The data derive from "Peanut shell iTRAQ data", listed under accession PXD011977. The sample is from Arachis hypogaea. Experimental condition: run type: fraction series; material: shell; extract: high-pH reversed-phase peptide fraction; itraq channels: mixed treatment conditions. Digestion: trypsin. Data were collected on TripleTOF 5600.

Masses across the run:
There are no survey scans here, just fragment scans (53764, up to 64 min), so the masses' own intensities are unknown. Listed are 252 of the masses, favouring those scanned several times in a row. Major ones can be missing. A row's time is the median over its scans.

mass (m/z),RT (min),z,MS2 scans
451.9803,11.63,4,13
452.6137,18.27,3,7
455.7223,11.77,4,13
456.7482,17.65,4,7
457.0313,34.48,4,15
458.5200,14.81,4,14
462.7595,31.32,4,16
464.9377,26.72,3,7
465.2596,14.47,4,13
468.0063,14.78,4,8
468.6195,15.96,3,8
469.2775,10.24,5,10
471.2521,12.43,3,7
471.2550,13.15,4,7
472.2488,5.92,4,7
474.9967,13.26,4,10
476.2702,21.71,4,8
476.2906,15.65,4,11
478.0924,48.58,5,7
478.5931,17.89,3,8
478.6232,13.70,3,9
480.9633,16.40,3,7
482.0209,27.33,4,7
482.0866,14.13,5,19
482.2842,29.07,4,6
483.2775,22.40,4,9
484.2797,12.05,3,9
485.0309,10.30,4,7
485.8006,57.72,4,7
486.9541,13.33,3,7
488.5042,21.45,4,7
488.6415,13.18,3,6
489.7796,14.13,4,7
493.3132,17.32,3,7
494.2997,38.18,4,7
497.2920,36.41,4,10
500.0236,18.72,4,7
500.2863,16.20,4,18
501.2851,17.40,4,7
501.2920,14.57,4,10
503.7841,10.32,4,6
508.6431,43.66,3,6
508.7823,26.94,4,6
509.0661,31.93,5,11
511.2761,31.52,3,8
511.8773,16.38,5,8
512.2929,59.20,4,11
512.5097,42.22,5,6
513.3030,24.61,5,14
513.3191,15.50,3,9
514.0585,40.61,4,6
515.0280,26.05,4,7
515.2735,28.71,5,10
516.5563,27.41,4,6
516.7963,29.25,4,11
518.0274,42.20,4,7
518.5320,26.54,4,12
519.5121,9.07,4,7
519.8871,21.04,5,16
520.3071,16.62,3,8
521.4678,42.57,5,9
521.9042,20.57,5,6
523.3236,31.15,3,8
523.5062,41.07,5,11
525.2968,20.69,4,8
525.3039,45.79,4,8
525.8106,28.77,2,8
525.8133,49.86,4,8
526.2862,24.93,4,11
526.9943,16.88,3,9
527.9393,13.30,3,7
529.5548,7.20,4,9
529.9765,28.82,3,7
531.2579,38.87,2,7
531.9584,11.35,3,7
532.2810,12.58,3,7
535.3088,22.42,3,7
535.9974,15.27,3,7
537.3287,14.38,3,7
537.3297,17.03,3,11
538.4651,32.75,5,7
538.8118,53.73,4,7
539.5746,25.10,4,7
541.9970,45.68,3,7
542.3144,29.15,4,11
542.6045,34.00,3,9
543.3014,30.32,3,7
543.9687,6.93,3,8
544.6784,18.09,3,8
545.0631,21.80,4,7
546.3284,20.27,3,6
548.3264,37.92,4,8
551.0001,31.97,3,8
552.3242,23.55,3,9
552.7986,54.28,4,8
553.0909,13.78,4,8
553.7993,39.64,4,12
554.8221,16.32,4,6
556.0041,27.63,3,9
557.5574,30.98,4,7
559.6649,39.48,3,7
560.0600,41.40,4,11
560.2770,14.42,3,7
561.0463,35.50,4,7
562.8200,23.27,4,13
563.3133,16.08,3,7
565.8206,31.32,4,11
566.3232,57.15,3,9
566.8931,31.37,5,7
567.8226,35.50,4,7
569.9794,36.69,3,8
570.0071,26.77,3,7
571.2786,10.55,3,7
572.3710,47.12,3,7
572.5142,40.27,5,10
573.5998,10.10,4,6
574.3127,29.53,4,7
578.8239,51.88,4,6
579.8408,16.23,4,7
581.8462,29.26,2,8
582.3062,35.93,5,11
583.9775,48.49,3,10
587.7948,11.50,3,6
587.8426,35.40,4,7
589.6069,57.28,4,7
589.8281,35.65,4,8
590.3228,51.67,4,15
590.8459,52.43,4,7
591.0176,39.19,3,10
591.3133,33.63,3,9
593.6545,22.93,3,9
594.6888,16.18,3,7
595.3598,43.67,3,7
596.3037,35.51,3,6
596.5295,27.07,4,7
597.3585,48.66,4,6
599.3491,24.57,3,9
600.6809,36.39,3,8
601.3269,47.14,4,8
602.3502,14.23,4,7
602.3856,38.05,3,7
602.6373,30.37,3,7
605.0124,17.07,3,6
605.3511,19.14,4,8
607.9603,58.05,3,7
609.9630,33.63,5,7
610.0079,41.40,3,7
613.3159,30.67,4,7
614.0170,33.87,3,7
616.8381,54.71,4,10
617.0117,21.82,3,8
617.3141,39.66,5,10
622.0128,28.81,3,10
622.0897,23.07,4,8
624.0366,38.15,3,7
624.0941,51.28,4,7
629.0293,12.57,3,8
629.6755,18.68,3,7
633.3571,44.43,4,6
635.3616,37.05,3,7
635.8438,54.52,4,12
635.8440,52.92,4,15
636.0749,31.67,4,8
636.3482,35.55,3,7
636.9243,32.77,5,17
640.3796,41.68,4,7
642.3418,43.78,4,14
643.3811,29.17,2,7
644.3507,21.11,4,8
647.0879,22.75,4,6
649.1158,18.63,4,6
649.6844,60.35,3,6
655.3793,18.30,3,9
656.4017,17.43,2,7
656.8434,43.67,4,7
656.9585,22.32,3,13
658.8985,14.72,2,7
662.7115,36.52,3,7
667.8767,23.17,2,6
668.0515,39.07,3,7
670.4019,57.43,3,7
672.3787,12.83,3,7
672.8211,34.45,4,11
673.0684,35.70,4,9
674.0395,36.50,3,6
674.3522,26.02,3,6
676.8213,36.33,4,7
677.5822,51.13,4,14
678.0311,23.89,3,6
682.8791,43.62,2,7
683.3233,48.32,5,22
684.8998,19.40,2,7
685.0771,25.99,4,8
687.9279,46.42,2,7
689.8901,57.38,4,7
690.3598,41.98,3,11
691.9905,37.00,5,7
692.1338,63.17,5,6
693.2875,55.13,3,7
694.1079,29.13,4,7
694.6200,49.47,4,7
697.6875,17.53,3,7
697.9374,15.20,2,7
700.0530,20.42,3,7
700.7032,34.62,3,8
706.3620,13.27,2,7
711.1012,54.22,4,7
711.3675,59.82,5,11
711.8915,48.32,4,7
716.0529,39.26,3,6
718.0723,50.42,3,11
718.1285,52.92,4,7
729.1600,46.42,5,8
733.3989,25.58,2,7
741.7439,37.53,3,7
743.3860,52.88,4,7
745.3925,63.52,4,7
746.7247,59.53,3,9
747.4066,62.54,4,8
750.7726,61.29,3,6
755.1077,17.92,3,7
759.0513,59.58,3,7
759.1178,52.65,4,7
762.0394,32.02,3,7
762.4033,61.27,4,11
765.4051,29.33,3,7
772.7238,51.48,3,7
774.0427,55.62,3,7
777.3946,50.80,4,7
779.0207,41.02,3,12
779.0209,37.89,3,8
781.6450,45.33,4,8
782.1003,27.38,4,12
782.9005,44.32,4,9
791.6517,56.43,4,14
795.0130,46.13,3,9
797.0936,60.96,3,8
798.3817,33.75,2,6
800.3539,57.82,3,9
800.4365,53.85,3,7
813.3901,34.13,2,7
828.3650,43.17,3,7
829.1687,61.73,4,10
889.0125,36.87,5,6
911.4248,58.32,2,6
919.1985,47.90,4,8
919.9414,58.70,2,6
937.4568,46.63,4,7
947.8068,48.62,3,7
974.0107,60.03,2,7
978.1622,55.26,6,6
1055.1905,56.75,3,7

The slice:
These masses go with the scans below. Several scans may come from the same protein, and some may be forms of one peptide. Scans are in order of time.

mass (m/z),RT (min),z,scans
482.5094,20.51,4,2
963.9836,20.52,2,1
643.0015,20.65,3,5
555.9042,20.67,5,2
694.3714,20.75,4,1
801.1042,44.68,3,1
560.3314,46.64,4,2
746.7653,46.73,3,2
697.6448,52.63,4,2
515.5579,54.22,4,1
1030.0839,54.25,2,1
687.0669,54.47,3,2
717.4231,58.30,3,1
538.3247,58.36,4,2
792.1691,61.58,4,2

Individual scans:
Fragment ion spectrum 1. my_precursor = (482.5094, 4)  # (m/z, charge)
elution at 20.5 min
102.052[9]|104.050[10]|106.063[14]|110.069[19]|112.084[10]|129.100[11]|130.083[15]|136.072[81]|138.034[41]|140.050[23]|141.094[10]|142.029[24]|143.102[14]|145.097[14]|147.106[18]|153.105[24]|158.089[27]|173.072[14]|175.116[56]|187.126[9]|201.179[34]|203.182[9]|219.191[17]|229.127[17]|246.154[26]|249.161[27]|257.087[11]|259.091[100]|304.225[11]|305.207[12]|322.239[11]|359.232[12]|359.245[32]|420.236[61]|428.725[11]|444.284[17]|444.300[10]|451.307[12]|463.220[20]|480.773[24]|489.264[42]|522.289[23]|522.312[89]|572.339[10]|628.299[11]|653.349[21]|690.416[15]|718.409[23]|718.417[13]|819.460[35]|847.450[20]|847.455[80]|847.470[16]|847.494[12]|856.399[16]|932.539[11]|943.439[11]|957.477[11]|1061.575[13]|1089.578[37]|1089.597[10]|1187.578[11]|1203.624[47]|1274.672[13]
Assigned peaks:
* 104.05 = immonium M
* 158.09 = y1-NH3+
* 175.12 = y1+
* 229.13 = y2-NH3+
* 246.15 = y2+
* 359.25 = y3+
* 480.77 = b5++
* 522.31 = y4+
* 572.34 = b2-NH3+
* 653.35 = y5+
* 690.42 = a3+
* 718.42 = b3+
* 819.46 = a4+
* 847.46 = b4+
* 1089.58 = b6+
* 1203.62 = b7+
* 1274.67 = b8+
Sequence: [iTRAQ8plex]-RQEEIENAMYLAR
How sure: secure, 99%
Could also be: n/a
Source protein: Band 7 domain-containing protein (Ahy_A03g010829, A0A445DNM7)

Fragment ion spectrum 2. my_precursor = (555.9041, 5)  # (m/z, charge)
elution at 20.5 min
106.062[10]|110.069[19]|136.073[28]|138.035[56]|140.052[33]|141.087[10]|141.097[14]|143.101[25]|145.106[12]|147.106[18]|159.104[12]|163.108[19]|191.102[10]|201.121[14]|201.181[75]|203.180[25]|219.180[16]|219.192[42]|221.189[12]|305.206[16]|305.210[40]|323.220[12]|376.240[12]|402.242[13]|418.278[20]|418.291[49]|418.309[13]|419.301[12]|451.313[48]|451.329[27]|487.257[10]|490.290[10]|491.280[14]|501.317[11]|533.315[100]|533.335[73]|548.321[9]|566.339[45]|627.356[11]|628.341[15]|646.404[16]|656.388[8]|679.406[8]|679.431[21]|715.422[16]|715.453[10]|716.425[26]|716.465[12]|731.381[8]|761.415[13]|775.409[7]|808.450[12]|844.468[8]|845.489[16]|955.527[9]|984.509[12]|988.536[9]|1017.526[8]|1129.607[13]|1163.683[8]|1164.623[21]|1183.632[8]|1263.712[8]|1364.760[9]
Assigned peaks:
* 110.07 = immonium H
* 402.24 = y4+
* 487.26 = b6++
* 491.28 = b2+
* 501.32 = y5+
* 628.34 = b3+
* 731.38 = y7+
* 775.41 = b4+
* 844.47 = y13-H2O++
* 1129.61 = b15-NH3++
* 1163.68 = y8+
* 1183.63 = b8+
* 1364.76 = y10+
Sequence: [iTRAQ8plex]-AN[Deamidated]HFPTPLEVSNK[iTRAQ8plex]DDVAVGR
How sure: probable, 85%
Could also be: another sequence or form (outside chance, 15%)
Source protein: aspartate-semialdehyde dehydrogenase (Ahy_A03g010781, A0A445DNJ6)

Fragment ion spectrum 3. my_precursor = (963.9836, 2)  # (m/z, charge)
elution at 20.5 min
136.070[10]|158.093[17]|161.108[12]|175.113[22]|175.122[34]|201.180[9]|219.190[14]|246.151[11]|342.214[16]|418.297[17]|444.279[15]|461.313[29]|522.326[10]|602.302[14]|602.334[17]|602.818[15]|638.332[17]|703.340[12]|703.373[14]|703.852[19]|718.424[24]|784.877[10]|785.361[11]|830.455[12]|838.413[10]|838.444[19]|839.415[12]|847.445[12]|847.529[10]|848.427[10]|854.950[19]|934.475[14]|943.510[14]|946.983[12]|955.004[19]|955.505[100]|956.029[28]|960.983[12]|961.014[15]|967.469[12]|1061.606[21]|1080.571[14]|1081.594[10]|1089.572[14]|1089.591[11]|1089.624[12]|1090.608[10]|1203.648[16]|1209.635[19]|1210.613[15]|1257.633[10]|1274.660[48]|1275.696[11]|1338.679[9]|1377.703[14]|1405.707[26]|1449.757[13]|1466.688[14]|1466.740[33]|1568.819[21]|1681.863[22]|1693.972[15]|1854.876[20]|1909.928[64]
The same neutral mass as scan 1, in a different charge state and at about the same time. Shared peaks include scan 1's b3+, b4+, b6+, b7+, b8+ and y1+.
Assigned peaks:
* 158.09 = y1-NH3+
* 175.12 = y1+
* 342.21 = y3-NH3+
* 461.31 = b1+
* 718.42 = b3+
* 784.88 = b10++
* 838.41 = y7+
* 847.45 = b4+
* 943.51 = b5-NH3+
* 955.00 = p-H2O++
* 955.51 = p-NH3++
* 967.47 = y8+
* 1080.57 = y9+
* 1089.59 = b6+
* 1203.65 = b7+
* 1257.63 = b8-NH3+
* 1274.66 = b8+
* 1405.71 = b9+
* 1466.69 = y12+
* 1681.86 = b11+
Sequence: [iTRAQ8plex]-RQEEIENAMYLAR
How sure: secure, 99%
Could also be: n/a
Source protein: Band 7 domain-containing protein (Ahy_A03g010829, A0A445DNM7)

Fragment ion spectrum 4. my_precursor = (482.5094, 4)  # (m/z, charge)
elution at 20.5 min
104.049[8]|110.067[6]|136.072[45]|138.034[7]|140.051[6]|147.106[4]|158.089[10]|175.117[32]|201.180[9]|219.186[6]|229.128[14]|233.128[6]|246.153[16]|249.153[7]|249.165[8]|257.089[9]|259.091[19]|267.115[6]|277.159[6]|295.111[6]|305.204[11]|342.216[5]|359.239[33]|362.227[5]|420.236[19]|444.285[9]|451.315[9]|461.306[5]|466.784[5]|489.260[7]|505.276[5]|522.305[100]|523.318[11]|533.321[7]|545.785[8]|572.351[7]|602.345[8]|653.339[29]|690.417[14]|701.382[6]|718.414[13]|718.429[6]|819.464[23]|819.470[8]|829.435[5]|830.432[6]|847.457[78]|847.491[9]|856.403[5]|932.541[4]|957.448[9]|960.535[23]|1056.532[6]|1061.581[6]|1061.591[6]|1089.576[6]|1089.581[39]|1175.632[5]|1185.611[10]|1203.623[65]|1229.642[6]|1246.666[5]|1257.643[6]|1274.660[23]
The same precursor as scan 1 and at about the same time. Recurring here: scan 1's b6+, b7+, b8+, y1+, y2+, y3+, y4+ and y5+.
Assigned peaks:
* 175.12 = y1+
* 229.13 = y2-NH3+
* 246.15 = y2+
* 259.09 = EE internal
* 267.12 = MY-CO internal
* 295.11 = MY internal
* 342.22 = y3-NH3+
* 359.24 = y3+
* 461.31 = b1+
* 505.28 = y4-NH3+
* 522.31 = y4+
* 572.35 = b2-NH3+
* 653.34 = y5+
* 690.42 = a3+
* 701.38 = b3-NH3+
* 718.41 = b3+
* 819.46 = a4+
* 829.44 = b4-H2O+
* 830.43 = b4-NH3+
* 847.46 = b4+
* 932.54 = a5+
* 960.54 = b5+
* 1061.58 = a6+
* 1089.58 = b6+
* 1175.63 = a7+
* 1185.61 = b7-H2O+
* 1203.62 = b7+
* 1246.67 = a8+
* 1257.64 = b8-NH3+
* 1274.66 = b8+
Sequence: [iTRAQ8plex]-RQEEIENAMYLAR
How sure: secure, 99%
Could also be: n/a
Source protein: Band 7 domain-containing protein (Ahy_A03g010829, A0A445DNM7)

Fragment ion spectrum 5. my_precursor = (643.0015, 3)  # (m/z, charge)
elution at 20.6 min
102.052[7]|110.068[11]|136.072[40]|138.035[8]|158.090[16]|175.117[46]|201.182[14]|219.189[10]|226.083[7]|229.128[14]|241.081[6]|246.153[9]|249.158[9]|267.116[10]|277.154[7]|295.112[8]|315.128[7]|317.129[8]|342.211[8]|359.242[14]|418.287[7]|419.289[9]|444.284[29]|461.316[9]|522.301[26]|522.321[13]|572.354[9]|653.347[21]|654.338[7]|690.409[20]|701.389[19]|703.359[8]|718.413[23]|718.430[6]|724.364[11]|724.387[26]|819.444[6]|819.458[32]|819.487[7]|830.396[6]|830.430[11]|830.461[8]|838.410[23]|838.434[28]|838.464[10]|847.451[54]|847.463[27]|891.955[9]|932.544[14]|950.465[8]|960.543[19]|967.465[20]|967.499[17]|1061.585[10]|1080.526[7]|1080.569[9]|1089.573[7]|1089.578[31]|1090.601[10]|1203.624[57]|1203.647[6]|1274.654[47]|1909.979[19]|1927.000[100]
The same neutral mass as scan 1, at another charge and at about the same time. The peaks in common include that scan's b6+, b7+, b8+, y1+, y2+, y3+, y4+ and y5+.
Assigned peaks:
* 158.09 = y1-NH3+
* 175.12 = y1+
* 229.13 = y2-NH3+
* 246.15 = y2+
* 249.16 = YL-CO internal
* 267.12 = MY-CO internal
* 277.15 = YL internal
* 295.11 = MY internal
* 315.13 = ENA internal
* 317.13 = NAM internal
* 342.21 = y3-NH3+
* 359.24 = y3+
* 461.32 = b1+
* 522.30 = y4+
* 572.35 = b2-NH3+
* 653.35 = y5+
* 690.41 = a3+
* 701.39 = b3-NH3+
* 703.36 = b9++
* 718.41 = b3+
* 724.39 = y6+
* 830.43 = b4-NH3+
* 838.43 = y7+
* 847.46 = b4+
* 932.54 = a5+
* 960.54 = b5+
* 967.47 = y8+
* 1061.59 = a6+
* 1080.57 = y9+
* 1089.58 = b6+
* 1203.62 = b7+
* 1274.65 = b8+
* 1927.00 = p+
Sequence: [iTRAQ8plex]-RQEEIENAMYLAR
How sure: secure, 99%
Could also be: n/a
Source protein: Band 7 domain-containing protein (Ahy_A03g010829, A0A445DNM7)

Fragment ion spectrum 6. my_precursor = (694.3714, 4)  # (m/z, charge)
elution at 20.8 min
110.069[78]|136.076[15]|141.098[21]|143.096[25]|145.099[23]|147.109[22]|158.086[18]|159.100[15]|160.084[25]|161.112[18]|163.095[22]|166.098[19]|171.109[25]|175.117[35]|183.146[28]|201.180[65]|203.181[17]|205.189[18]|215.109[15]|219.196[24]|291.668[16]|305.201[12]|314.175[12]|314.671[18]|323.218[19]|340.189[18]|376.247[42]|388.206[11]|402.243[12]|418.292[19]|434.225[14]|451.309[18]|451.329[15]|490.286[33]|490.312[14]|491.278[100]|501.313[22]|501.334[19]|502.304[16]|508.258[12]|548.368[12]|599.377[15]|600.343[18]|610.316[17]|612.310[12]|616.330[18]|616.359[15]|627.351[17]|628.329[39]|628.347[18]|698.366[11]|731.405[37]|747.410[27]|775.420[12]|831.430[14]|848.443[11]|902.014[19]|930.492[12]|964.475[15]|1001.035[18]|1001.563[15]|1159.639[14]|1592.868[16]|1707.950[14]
Assigned peaks:
* 110.07 = immonium H
* 175.12 = y1+
* 215.11 = y2-NH3+
* 314.18 = b3++
* 376.25 = b1+
* 402.24 = y4+
* 490.29 = b2+
* 501.31 = y5+
* 610.32 = b3-NH3+
* 616.33 = y6+
* 627.35 = b3+
* 848.44 = b18+++
* 902.01 = y14++
* 1001.04 = y16++
* 1592.87 = y12+
Sequence: [iTRAQ8plex]-ANHFPTPLEVSNK[iTRAQ8plex]DDVAVGR
How sure: secure, 99%
Could also be: n/a
Source protein: aspartate-semialdehyde dehydrogenase (Ahy_A03g010781, A0A445DNJ6)

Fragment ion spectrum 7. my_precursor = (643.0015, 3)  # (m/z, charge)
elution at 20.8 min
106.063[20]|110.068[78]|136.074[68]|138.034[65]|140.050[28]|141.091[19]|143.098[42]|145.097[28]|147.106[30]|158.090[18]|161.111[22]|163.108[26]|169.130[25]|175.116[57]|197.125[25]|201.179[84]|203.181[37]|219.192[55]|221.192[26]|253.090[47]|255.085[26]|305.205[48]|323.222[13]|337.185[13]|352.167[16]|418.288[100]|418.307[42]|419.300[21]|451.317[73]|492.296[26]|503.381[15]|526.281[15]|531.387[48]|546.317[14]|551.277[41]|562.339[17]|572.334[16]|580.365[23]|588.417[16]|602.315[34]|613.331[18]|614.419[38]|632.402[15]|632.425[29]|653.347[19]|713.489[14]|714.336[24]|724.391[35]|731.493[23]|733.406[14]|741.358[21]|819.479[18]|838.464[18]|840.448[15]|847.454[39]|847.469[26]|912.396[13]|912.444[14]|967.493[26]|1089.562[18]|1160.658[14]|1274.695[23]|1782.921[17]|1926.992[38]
Same precursor as scan 5 and at about the same time. The peaks in common include scan 5's b4+, b6+, y1+, y5+ and y6+.
Assigned peaks:
* 136.07 = immonium Y
* 158.09 = y1-NH3+
* 175.12 = y1+
* 602.32 = b7++
* 653.35 = y5+
* 724.39 = y6+
* 847.45 = b4+
* 1089.56 = b6+
* 1926.99 = p+
Sequence: [iTRAQ8plex]-RQEEIENAMYLAR
How sure: probable, 90%
Could also be: n/a
Source protein: Band 7 domain-containing protein (Ahy_A03g010829, A0A445DNM7)

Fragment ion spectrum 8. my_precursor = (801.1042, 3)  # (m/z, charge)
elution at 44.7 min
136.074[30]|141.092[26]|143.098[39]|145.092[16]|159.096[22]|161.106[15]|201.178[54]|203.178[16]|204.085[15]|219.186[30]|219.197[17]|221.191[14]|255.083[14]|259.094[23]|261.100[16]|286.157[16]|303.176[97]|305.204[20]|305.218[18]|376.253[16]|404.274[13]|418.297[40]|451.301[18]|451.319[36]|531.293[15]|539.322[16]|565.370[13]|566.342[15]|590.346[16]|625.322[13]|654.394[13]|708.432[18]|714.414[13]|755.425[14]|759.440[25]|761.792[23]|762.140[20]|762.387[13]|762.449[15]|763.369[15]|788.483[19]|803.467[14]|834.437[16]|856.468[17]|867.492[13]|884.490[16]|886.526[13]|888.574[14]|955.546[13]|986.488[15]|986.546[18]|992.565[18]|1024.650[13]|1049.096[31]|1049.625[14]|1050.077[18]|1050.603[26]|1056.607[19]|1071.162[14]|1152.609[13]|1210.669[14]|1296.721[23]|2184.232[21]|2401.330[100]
Assigned peaks:
* 286.16 = y2-NH3+
* 303.18 = y2+
* 418.30 = b1+
* 531.29 = y4+
* 565.37 = b2+
* 708.43 = b7++
* 759.44 = y10++
* 884.49 = b5+
* 992.57 = b12++
* 1050.08 = b13++
Sequence: [iTRAQ8plex]-IFFGDK[iTRAQ8plex]VPNMILDQR
How sure: secure, 99%
Could also be: n/a
Source protein: Band 7 domain-containing protein (Ahy_A03g010829, A0A445DNM7)

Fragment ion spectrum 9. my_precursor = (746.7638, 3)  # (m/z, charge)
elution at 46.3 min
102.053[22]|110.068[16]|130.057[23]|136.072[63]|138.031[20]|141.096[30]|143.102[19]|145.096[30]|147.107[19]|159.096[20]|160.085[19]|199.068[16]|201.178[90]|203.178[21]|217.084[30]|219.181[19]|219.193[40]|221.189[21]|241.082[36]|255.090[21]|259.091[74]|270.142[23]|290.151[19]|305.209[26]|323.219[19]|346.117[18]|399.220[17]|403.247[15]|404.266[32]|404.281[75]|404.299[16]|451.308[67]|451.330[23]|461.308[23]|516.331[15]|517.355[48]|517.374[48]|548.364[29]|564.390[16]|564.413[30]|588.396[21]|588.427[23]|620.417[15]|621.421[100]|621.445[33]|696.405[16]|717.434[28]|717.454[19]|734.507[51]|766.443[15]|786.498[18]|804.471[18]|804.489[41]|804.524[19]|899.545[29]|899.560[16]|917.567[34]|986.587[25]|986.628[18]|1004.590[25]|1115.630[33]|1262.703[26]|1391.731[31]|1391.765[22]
Assigned peaks:
* 404.28 = b1+
* 517.37 = b2+
* 564.41 = y2+
* 588.40 = b3+
* 621.42 = y3+
* 717.45 = b4+
* 734.51 = y4+
* 804.47 = b5+
* 899.55 = b6-H2O+
* 917.57 = b6+
* 986.59 = b7-H2O+
* 1004.59 = b7+
* 1115.63 = b8-H2O+
* 1391.73 = b10+
Sequence: [iTRAQ8plex]-VIAESLSEEEIIGLK[iTRAQ8plex]
How sure: secure, 99%
Could also be: n/a
Source protein: non-specific serine/threonine protein kinase (Ahy_A05g024677, A0A445D743)

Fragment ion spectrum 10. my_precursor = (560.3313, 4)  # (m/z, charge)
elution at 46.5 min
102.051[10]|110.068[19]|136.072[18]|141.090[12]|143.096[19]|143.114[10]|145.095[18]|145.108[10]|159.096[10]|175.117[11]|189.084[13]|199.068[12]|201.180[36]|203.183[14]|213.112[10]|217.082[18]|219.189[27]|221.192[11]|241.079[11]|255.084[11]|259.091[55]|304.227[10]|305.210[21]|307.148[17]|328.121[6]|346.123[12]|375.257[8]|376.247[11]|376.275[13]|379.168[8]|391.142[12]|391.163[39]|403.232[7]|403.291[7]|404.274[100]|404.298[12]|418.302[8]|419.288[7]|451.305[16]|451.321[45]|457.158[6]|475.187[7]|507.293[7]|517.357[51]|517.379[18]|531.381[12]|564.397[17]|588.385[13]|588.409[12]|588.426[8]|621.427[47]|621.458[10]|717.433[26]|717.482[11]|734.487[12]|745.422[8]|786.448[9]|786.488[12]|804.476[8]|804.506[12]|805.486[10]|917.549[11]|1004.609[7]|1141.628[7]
The same neutral mass as scan 9, at another charge and at about the same time. Recurring here: that scan's b1+, b3+, b5+, b6+, b7+ and y3+.
Assigned peaks:
* 305.21 = tag ion
* 346.12 = SEE internal
* 404.27 = b1+
* 451.32 = y1+
* 517.36 = b2+
* 564.40 = y2+
* 588.41 = b3+
* 621.43 = y3+
* 717.43 = b4+
* 717.48 = y4-NH3+
* 786.45 = b5-H2O+
* 804.48 = b5+
* 917.55 = b6+
* 1004.61 = b7+
Sequence: [iTRAQ8plex]-VIAESLSEEEIIGLK[iTRAQ8plex]
How sure: secure, 99%
Could also be: n/a
Source protein: non-specific serine/threonine protein kinase (Ahy_A05g024677, A0A445D743)

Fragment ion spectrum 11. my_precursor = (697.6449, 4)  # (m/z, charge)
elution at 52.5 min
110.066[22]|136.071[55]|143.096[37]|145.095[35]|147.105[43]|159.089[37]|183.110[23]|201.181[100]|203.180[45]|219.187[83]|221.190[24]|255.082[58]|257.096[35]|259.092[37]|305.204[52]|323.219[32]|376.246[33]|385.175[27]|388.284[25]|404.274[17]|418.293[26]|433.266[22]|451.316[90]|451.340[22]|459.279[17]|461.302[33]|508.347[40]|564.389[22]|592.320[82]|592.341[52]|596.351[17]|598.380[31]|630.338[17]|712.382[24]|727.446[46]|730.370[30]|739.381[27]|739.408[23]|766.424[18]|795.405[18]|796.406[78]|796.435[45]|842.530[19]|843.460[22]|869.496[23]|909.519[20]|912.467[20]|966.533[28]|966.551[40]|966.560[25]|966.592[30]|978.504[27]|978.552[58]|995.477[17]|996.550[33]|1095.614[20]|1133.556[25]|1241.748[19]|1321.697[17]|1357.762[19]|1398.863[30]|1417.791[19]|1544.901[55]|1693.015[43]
Assigned peaks:
* 376.25 = b1+
* 451.32 = y1+
* 459.28 = b2-H2O+
* 592.32 = b3+
* 598.38 = y2+
* 739.38 = b4+
* 796.41 = b5+
* 869.50 = y5+
* 966.56 = y6+
* 978.50 = b7-H2O+
* 996.55 = b7+
* 1095.61 = b8+
* 1398.86 = y7+
* 1693.02 = y9+
Sequence: [iTRAQ8plex]-ATDFGLSVFFK[iTRAQ8plex]PGDVFK[iTRAQ8plex]
How sure: secure, 99%
Could also be: n/a
Source protein: non-specific serine/threonine protein kinase (Ahy_A05g024677, A0A445D743)

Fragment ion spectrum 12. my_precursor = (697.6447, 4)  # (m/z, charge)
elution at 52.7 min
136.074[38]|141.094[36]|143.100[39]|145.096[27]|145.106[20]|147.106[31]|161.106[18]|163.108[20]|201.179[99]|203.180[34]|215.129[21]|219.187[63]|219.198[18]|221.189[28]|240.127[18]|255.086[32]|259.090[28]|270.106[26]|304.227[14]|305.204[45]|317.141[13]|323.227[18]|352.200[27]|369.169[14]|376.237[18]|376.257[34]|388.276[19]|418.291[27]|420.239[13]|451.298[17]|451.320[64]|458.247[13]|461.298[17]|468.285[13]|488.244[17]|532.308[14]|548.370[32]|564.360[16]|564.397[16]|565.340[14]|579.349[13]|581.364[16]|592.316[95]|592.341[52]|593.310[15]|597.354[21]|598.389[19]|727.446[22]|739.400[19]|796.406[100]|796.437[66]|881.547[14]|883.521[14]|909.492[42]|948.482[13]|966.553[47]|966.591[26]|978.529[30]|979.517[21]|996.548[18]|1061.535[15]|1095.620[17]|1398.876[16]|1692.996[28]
Same precursor as scan 11 and at about the same time. The peaks in common include scan 11's b5+, b7+, b8+, y1+, y2+, y6+, y7+ and y9+.
Assigned peaks:
* 376.26 = b1+
* 451.32 = y1+
* 581.36 = y2-NH3+
* 592.32 = b3+
* 598.39 = y2+
* 727.45 = FFK[iTRAQ8plex] internal
* 739.40 = b4+
* 796.41 = b5+
* 909.49 = b6+
* 966.55 = y6+
* 978.53 = b7-H2O+
* 996.55 = b7+
* 1095.62 = b8+
* 1398.88 = y7+
* 1693.00 = y9+
Sequence: [iTRAQ8plex]-ATDFGLSVFFK[iTRAQ8plex]PGDVFK[iTRAQ8plex]
How sure: secure, 99%
Could also be: n/a
Source protein: non-specific serine/threonine protein kinase (Ahy_A05g024677, A0A445D743)

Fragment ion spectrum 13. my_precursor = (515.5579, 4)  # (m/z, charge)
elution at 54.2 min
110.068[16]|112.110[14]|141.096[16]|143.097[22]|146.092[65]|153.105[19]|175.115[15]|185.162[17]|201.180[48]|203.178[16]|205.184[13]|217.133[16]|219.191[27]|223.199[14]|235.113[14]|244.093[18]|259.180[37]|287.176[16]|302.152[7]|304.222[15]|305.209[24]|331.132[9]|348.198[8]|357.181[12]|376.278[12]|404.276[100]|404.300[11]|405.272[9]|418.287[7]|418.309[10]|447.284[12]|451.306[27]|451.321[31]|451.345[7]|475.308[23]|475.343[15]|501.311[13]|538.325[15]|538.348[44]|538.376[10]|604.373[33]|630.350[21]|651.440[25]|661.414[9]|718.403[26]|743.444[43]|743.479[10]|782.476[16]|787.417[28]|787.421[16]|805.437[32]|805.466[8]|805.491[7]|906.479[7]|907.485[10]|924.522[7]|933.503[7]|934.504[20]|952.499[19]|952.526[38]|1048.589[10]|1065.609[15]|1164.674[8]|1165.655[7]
Assigned peaks:
* 404.28 = b1+
* 451.32 = y1+
* 538.35 = y2+
* 651.44 = y3+
* 718.40 = b4+
* 782.48 = y4+
* 787.42 = b5-H2O+
* 805.44 = b5+
* 934.50 = b6-H2O+
* 952.50 = b6+
* 1065.61 = b7+
* 1164.67 = b8+
Sequence: [iTRAQ8plex]-VAENSFIVIMLSK[iTRAQ8plex]
How sure: secure, 99%
Could also be: n/a
Source protein: Ubiquitin receptor RAD23 (Ahy_A09g042019, A0A445BEN5)

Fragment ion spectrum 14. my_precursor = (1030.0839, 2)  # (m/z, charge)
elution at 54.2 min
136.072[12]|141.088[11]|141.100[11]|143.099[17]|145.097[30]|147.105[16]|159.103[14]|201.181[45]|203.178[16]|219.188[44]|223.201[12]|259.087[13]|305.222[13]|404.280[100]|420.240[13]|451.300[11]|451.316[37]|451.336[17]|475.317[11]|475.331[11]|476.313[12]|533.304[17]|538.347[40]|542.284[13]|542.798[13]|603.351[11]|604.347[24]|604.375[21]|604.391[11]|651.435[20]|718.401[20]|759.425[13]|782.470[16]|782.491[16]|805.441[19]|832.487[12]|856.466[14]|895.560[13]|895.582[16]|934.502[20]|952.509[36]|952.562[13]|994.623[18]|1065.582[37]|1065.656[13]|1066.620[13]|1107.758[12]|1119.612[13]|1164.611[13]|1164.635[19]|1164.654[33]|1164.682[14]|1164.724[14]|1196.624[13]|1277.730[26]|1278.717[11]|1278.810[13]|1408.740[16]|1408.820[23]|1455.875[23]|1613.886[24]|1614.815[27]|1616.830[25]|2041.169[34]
The same neutral mass as scan 13, at another charge and at about the same time. Shared peaks include that scan's b4+, b5+, b6+, b8+, y1+, y2+, y3+ and y4+.
Assigned peaks:
* 404.28 = b1+
* 451.32 = y1+
* 475.32 = b2+
* 538.35 = y2+
* 651.44 = y3+
* 718.40 = b4+
* 782.47 = y4+
* 805.44 = b5+
* 895.56 = y5+
* 934.50 = b6-H2O+
* 952.51 = b6+
* 994.62 = y6+
* 1065.58 = b7+
* 1164.65 = b8+
* 1277.73 = b9+
Sequence: [iTRAQ8plex]-VAENSFIVIMLSK[iTRAQ8plex]
How sure: secure, 99%
Could also be: n/a
Source protein: Ubiquitin receptor RAD23 (Ahy_A09g042019, A0A445BEN5)

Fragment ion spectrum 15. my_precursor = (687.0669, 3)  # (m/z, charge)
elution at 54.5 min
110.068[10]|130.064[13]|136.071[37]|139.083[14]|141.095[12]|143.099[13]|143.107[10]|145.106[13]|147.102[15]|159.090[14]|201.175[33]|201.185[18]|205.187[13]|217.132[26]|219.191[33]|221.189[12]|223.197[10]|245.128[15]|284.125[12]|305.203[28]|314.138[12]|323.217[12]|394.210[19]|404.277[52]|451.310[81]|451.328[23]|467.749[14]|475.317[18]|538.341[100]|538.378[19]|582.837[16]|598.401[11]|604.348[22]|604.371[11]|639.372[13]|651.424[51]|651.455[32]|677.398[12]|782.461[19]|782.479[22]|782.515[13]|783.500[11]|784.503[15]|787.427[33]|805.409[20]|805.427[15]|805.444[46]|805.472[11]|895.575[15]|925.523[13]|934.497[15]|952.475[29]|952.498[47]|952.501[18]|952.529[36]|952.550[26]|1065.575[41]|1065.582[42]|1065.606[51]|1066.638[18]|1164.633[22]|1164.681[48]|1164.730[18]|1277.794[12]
The same neutral mass as scan 13, at another charge and at about the same time. The peaks in common include scan 13's b1+, b5+, b6+, y1+, y2+, y3+ and y4+.
Assigned peaks:
* 404.28 = b1+
* 451.31 = y1+
* 475.32 = b2+
* 538.34 = y2+
* 604.37 = b3+
* 651.42 = y3+
* 782.48 = y4+
* 787.43 = b5-H2O+
* 805.44 = b5+
* 895.58 = y5+
* 934.50 = b6-H2O+
* 952.50 = b6+
* 1065.58 = b7+
Sequence: [iTRAQ8plex]-VAENSFIVIMLSK[iTRAQ8plex]
How sure: secure, 99%
Could also be: n/a
Source protein: Ubiquitin receptor RAD23 (Ahy_A09g042019, A0A445BEN5)

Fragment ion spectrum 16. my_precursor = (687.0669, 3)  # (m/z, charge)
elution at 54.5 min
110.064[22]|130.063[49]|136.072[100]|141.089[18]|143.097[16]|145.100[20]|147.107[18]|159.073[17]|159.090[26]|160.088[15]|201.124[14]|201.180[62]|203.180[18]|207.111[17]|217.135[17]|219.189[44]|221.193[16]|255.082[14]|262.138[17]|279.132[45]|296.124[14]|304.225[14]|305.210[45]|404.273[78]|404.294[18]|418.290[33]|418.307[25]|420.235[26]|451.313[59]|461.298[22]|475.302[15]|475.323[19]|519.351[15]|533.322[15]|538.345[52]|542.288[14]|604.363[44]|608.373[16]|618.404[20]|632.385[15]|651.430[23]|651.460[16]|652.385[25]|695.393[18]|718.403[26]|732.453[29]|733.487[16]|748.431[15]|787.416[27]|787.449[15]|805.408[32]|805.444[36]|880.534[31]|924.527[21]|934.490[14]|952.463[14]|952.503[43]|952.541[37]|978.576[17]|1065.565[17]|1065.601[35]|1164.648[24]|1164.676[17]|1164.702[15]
The same precursor as scan 15 and at about the same time. Recurring here: scan 15's b2+, b3+, b5+, b6+, b7+, y1+, y2+ and y3+.
Assigned peaks:
* 451.31 = y1+
* 475.32 = b2+
* 538.35 = y2+
* 604.36 = b3+
* 651.43 = y3+
* 718.40 = b4+
* 787.42 = b5-H2O+
* 805.44 = b5+
* 934.49 = b6-H2O+
* 952.50 = b6+
* 1065.60 = b7+
* 1164.65 = b8+
Sequence: [iTRAQ8plex]-VAENSFIVIMLSK[iTRAQ8plex]
How sure: secure, 99%
Could also be: n/a
Source protein: Ubiquitin receptor RAD23 (Ahy_A09g042019, A0A445BEN5)

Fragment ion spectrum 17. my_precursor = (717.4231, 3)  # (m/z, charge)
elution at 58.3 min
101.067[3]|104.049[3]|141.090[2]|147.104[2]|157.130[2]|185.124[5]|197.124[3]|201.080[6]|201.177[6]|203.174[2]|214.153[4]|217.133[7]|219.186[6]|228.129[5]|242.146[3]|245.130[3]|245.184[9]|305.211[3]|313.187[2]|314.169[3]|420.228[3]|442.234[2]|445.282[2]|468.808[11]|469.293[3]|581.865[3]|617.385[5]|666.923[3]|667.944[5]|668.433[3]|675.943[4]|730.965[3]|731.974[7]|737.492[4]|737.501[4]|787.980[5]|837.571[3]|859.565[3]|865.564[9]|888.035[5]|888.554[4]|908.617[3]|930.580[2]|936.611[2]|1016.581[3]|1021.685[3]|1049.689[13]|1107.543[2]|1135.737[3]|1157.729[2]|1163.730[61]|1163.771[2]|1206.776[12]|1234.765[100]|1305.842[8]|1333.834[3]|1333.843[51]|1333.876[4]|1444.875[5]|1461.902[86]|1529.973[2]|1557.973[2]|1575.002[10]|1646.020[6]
Assigned peaks:
* 245.13 = ML internal
* 245.18 = y2+
* 305.21 = tag ion
* 313.19 = QIA internal
* 314.17 = IAE internal
* 468.81 = b4++
* 737.50 = b1+
* 787.98 = b10++
* 837.57 = a3+
* 865.56 = b3+
* 888.04 = b12++
* 908.62 = a4+
* 936.61 = b4+
* 1049.69 = b5+
* 1135.74 = a6+
* 1163.73 = b6+
* 1206.78 = a7+
* 1234.77 = b7+
* 1305.84 = a8+
* 1333.84 = b8+
* 1444.88 = b9-NH3+
* 1461.90 = b9+
* 1557.97 = b10-NH3+
* 1575.00 = b10+
* 1646.02 = b11+
Sequence: [iTRAQ8plex]-K[iTRAQ8plex]GAALNAVQIAEMLL
How sure: secure, 99%
Could also be: n/a
Source protein: aspartate-semialdehyde dehydrogenase (Ahy_A03g010781, A0A445DNJ6)

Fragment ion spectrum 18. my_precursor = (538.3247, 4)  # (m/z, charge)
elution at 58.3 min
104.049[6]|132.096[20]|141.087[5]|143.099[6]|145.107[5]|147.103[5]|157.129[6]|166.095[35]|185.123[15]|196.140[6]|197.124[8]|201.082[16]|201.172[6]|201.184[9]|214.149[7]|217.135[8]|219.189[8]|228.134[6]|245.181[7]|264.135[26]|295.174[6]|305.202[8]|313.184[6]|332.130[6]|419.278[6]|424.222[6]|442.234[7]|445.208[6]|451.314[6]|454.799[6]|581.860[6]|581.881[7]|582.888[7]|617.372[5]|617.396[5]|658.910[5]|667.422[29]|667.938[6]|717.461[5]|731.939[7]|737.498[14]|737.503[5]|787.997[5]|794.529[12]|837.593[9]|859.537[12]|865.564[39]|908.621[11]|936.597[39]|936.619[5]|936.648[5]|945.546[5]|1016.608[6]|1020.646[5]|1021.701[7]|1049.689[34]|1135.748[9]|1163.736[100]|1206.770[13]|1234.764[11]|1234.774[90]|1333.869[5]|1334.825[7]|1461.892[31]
The same neutral mass as scan 17, at another charge and at about the same time. The peaks in common include scan 17's b1+, b3+, b4+, b5+, b6+, b7+, b9+ and b10++.
Assigned peaks:
* 228.13 = LN internal
* 313.18 = QIA internal
* 445.21 = IAEM internal
* 658.91 = b8-NH3++
* 667.42 = b8++
* 737.50 = b1+
* 788.00 = b10++
* 794.53 = b2+
* 837.59 = a3+
* 865.56 = b3+
* 936.62 = b4+
* 1021.70 = a5+
* 1049.69 = b5+
* 1163.74 = b6+
* 1206.77 = a7+
* 1234.77 = b7+
* 1461.89 = b9+
Sequence: [iTRAQ8plex]-K[iTRAQ8plex]GAALNAVQIAEMLL
How sure: secure, 99%
Could also be: n/a
Source protein: aspartate-semialdehyde dehydrogenase (Ahy_A03g010781, A0A445DNJ6)

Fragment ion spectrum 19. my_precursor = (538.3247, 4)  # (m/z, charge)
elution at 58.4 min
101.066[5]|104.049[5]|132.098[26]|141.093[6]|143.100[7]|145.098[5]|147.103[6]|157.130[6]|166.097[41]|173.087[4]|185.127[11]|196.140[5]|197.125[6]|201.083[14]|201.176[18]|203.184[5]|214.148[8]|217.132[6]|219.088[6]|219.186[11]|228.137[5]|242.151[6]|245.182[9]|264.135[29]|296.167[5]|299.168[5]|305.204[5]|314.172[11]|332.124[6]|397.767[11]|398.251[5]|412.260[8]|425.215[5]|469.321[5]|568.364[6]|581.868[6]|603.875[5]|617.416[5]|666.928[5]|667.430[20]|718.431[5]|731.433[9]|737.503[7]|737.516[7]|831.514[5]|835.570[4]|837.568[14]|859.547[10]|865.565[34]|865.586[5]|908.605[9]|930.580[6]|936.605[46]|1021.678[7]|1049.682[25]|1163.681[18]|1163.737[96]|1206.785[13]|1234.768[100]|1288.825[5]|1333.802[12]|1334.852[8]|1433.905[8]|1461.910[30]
The same precursor as scan 18 and at about the same time. Recurring here: scan 18's b1+, b3+, b4+, b5+, b6+, b7+, b8++ and b9+.
Assigned peaks:
* 185.13 = AL internal
* 242.15 = QI internal
* 245.18 = y2+
* 299.17 = ALN internal
* 314.17 = IAE internal
* 332.12 = AEM internal
* 397.77 = b2++
* 667.43 = b8++
* 737.52 = b1+
* 837.57 = a3+
* 865.57 = b3+
* 908.61 = a4+
* 936.61 = b4+
* 1049.68 = b5+
* 1163.74 = b6+
* 1234.77 = b7+
* 1433.91 = a9+
* 1461.91 = b9+
Sequence: [iTRAQ8plex]-K[iTRAQ8plex]GAALNAVQIAEMLL
How sure: secure, 99%
Could also be: n/a
Source protein: aspartate-semialdehyde dehydrogenase (Ahy_A03g010781, A0A445DNJ6)

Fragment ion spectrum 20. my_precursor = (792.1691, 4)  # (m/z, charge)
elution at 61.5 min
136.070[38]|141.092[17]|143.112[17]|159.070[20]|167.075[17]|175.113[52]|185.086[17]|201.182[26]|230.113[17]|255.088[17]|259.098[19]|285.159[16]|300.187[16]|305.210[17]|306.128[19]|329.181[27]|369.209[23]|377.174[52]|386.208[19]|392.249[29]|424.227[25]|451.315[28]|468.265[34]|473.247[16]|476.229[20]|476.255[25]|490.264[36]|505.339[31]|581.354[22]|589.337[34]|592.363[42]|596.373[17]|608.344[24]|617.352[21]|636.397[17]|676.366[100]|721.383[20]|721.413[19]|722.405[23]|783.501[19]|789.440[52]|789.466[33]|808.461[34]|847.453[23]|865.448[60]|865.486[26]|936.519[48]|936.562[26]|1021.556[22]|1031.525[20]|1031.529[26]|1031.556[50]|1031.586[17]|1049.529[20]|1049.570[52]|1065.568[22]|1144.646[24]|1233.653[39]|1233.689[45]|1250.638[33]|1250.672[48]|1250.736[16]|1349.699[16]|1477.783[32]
Assigned peaks:
* 230.11 = TGA internal
* 285.16 = VGQ internal
* 329.18 = VTGA internal
* 377.17 = y3+
* 392.25 = b1+
* 490.26 = y4+
* 505.34 = b2+
* 589.34 = y5+
* 592.36 = b3+
* 676.37 = y6+
* 721.41 = b4+
* 789.44 = y7+
* 847.45 = b6-H2O+
* 865.45 = b6+
* 936.52 = y8+
* 1021.56 = a8+
* 1031.53 = b8-H2O+
* 1049.53 = b8+
* 1065.57 = y9+
* 1233.65 = b10+
* 1250.64 = y11+
* 1349.70 = y12+
* 1477.78 = y14+
Sequence: [iTRAQ8plex]-SLSESGPSIAVVGVTGAVGQEFLSVLSDR
How sure: secure, 99%
Could also be: n/a
Source protein: aspartate-semialdehyde dehydrogenase (Ahy_A03g010781, A0A445DNJ6)

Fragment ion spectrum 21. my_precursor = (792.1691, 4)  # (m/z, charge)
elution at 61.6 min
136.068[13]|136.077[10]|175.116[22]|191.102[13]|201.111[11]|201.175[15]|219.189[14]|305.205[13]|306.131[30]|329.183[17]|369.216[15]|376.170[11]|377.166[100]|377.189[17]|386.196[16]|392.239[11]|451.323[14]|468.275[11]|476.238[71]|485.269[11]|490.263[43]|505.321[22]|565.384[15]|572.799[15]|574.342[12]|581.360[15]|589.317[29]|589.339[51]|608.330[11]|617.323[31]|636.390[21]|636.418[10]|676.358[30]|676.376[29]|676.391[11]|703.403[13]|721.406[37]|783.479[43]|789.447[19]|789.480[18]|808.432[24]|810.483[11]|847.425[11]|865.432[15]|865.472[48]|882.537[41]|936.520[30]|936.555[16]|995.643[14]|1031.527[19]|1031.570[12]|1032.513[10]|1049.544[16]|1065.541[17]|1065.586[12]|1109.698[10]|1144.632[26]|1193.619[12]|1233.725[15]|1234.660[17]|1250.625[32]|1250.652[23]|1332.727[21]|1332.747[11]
The same precursor as scan 20 and at about the same time. The peaks in common include scan 20's b4+, b8+, y4+, y5+, y6+, y7+, y8+ and y11+.
Assigned peaks:
* 175.12 = y1+
* 329.18 = VTGA internal
* 392.24 = b1+
* 490.26 = y4+
* 505.32 = b2+
* 574.34 = b3-H2O+
* 589.34 = y5+
* 676.36 = y6+
* 703.40 = b4-H2O+
* 721.41 = b4+
* 789.45 = y7+
* 808.43 = b5+
* 865.47 = b6+
* 936.52 = y8+
* 1031.53 = b8-H2O+
* 1049.54 = b8+
* 1065.54 = y9+
* 1144.63 = b9-H2O+
* 1193.62 = y10+
* 1250.63 = y11+
* 1332.73 = b11+
Sequence: [iTRAQ8plex]-SLSESGPSIAVVGVTGAVGQEFLSVLSDR
How sure: secure, 99%
Could also be: n/a
Source protein: aspartate-semialdehyde dehydrogenase (Ahy_A03g010781, A0A445DNJ6)

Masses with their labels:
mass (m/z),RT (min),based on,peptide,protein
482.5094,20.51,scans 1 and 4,[iTRAQ8plex]-RQEEIENAMYLAR,Band 7 domain-containing protein (A0A445DNM7)
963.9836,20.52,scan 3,[iTRAQ8plex]-RQEEIENAMYLAR,Band 7 domain-containing protein (A0A445DNM7)
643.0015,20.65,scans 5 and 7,[iTRAQ8plex]-RQEEIENAMYLAR,Band 7 domain-containing protein (A0A445DNM7)
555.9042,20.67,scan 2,[iTRAQ8plex]-AN[Deamidated]HFPTPLEVSNK[iTRAQ8plex]DDVAVGR,aspartate-semialdehyde dehydrogenase (A0A445DNJ6)
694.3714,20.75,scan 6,[iTRAQ8plex]-ANHFPTPLEVSNK[iTRAQ8plex]DDVAVGR,aspartate-semialdehyde dehydrogenase (A0A445DNJ6)
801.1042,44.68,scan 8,[iTRAQ8plex]-IFFGDK[iTRAQ8plex]VPNMILDQR,Band 7 domain-containing protein (A0A445DNM7)
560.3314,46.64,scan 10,[iTRAQ8plex]-VIAESLSEEEIIGLK[iTRAQ8plex],non-specific serine/threonine protein kinase (A0A445D743)
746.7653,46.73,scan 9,[iTRAQ8plex]-VIAESLSEEEIIGLK[iTRAQ8plex],non-specific serine/threonine protein kinase (A0A445D743)
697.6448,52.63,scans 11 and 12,[iTRAQ8plex]-ATDFGLSVFFK[iTRAQ8plex]PGDVFK[iTRAQ8plex],non-specific serine/threonine protein kinase (A0A445D743)
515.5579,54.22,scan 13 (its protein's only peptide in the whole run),[iTRAQ8plex]-VAENSFIVIMLSK[iTRAQ8plex],Ubiquitin receptor RAD23 (A0A445BEN5) (rests on one peptide)
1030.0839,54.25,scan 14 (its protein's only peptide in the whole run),[iTRAQ8plex]-VAENSFIVIMLSK[iTRAQ8plex],Ubiquitin receptor RAD23 (A0A445BEN5) (rests on one peptide)
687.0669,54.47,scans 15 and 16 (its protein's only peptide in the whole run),[iTRAQ8plex]-VAENSFIVIMLSK[iTRAQ8plex],Ubiquitin receptor RAD23 (A0A445BEN5) (rests on one peptide)
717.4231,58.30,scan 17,[iTRAQ8plex]-K[iTRAQ8plex]GAALNAVQIAEMLL,aspartate-semialdehyde dehydrogenase (A0A445DNJ6)
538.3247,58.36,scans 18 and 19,[iTRAQ8plex]-K[iTRAQ8plex]GAALNAVQIAEMLL,aspartate-semialdehyde dehydrogenase (A0A445DNJ6)
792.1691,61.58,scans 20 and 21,[iTRAQ8plex]-SLSESGPSIAVVGVTGAVGQEFLSVLSDR,aspartate-semialdehyde dehydrogenase (A0A445DNJ6)

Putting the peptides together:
- Scans 1, 3, 4, 5, 7 and 8: 2 peptides of Band 7 domain-containing protein (Ahy_A03g010829, A0A445DNM7). These scans cover residues 275-287 and 329-343 of its 364 residues.
- Scans 2, 6, 17, 18, 19, 20 and 21: 3 peptides of aspartate-semialdehyde dehydrogenase (Ahy_A03g010781, A0A445DNJ6). These scans cover residues 34-62, 319-338 and 362-376 of its 376 residues.
- Scans 9, 10, 11 and 12: 2 peptides of non-specific serine/threonine protein kinase (Ahy_A05g024677, A0A445D743). These scans cover residues 214-230 and 363-377 of its 589 residues.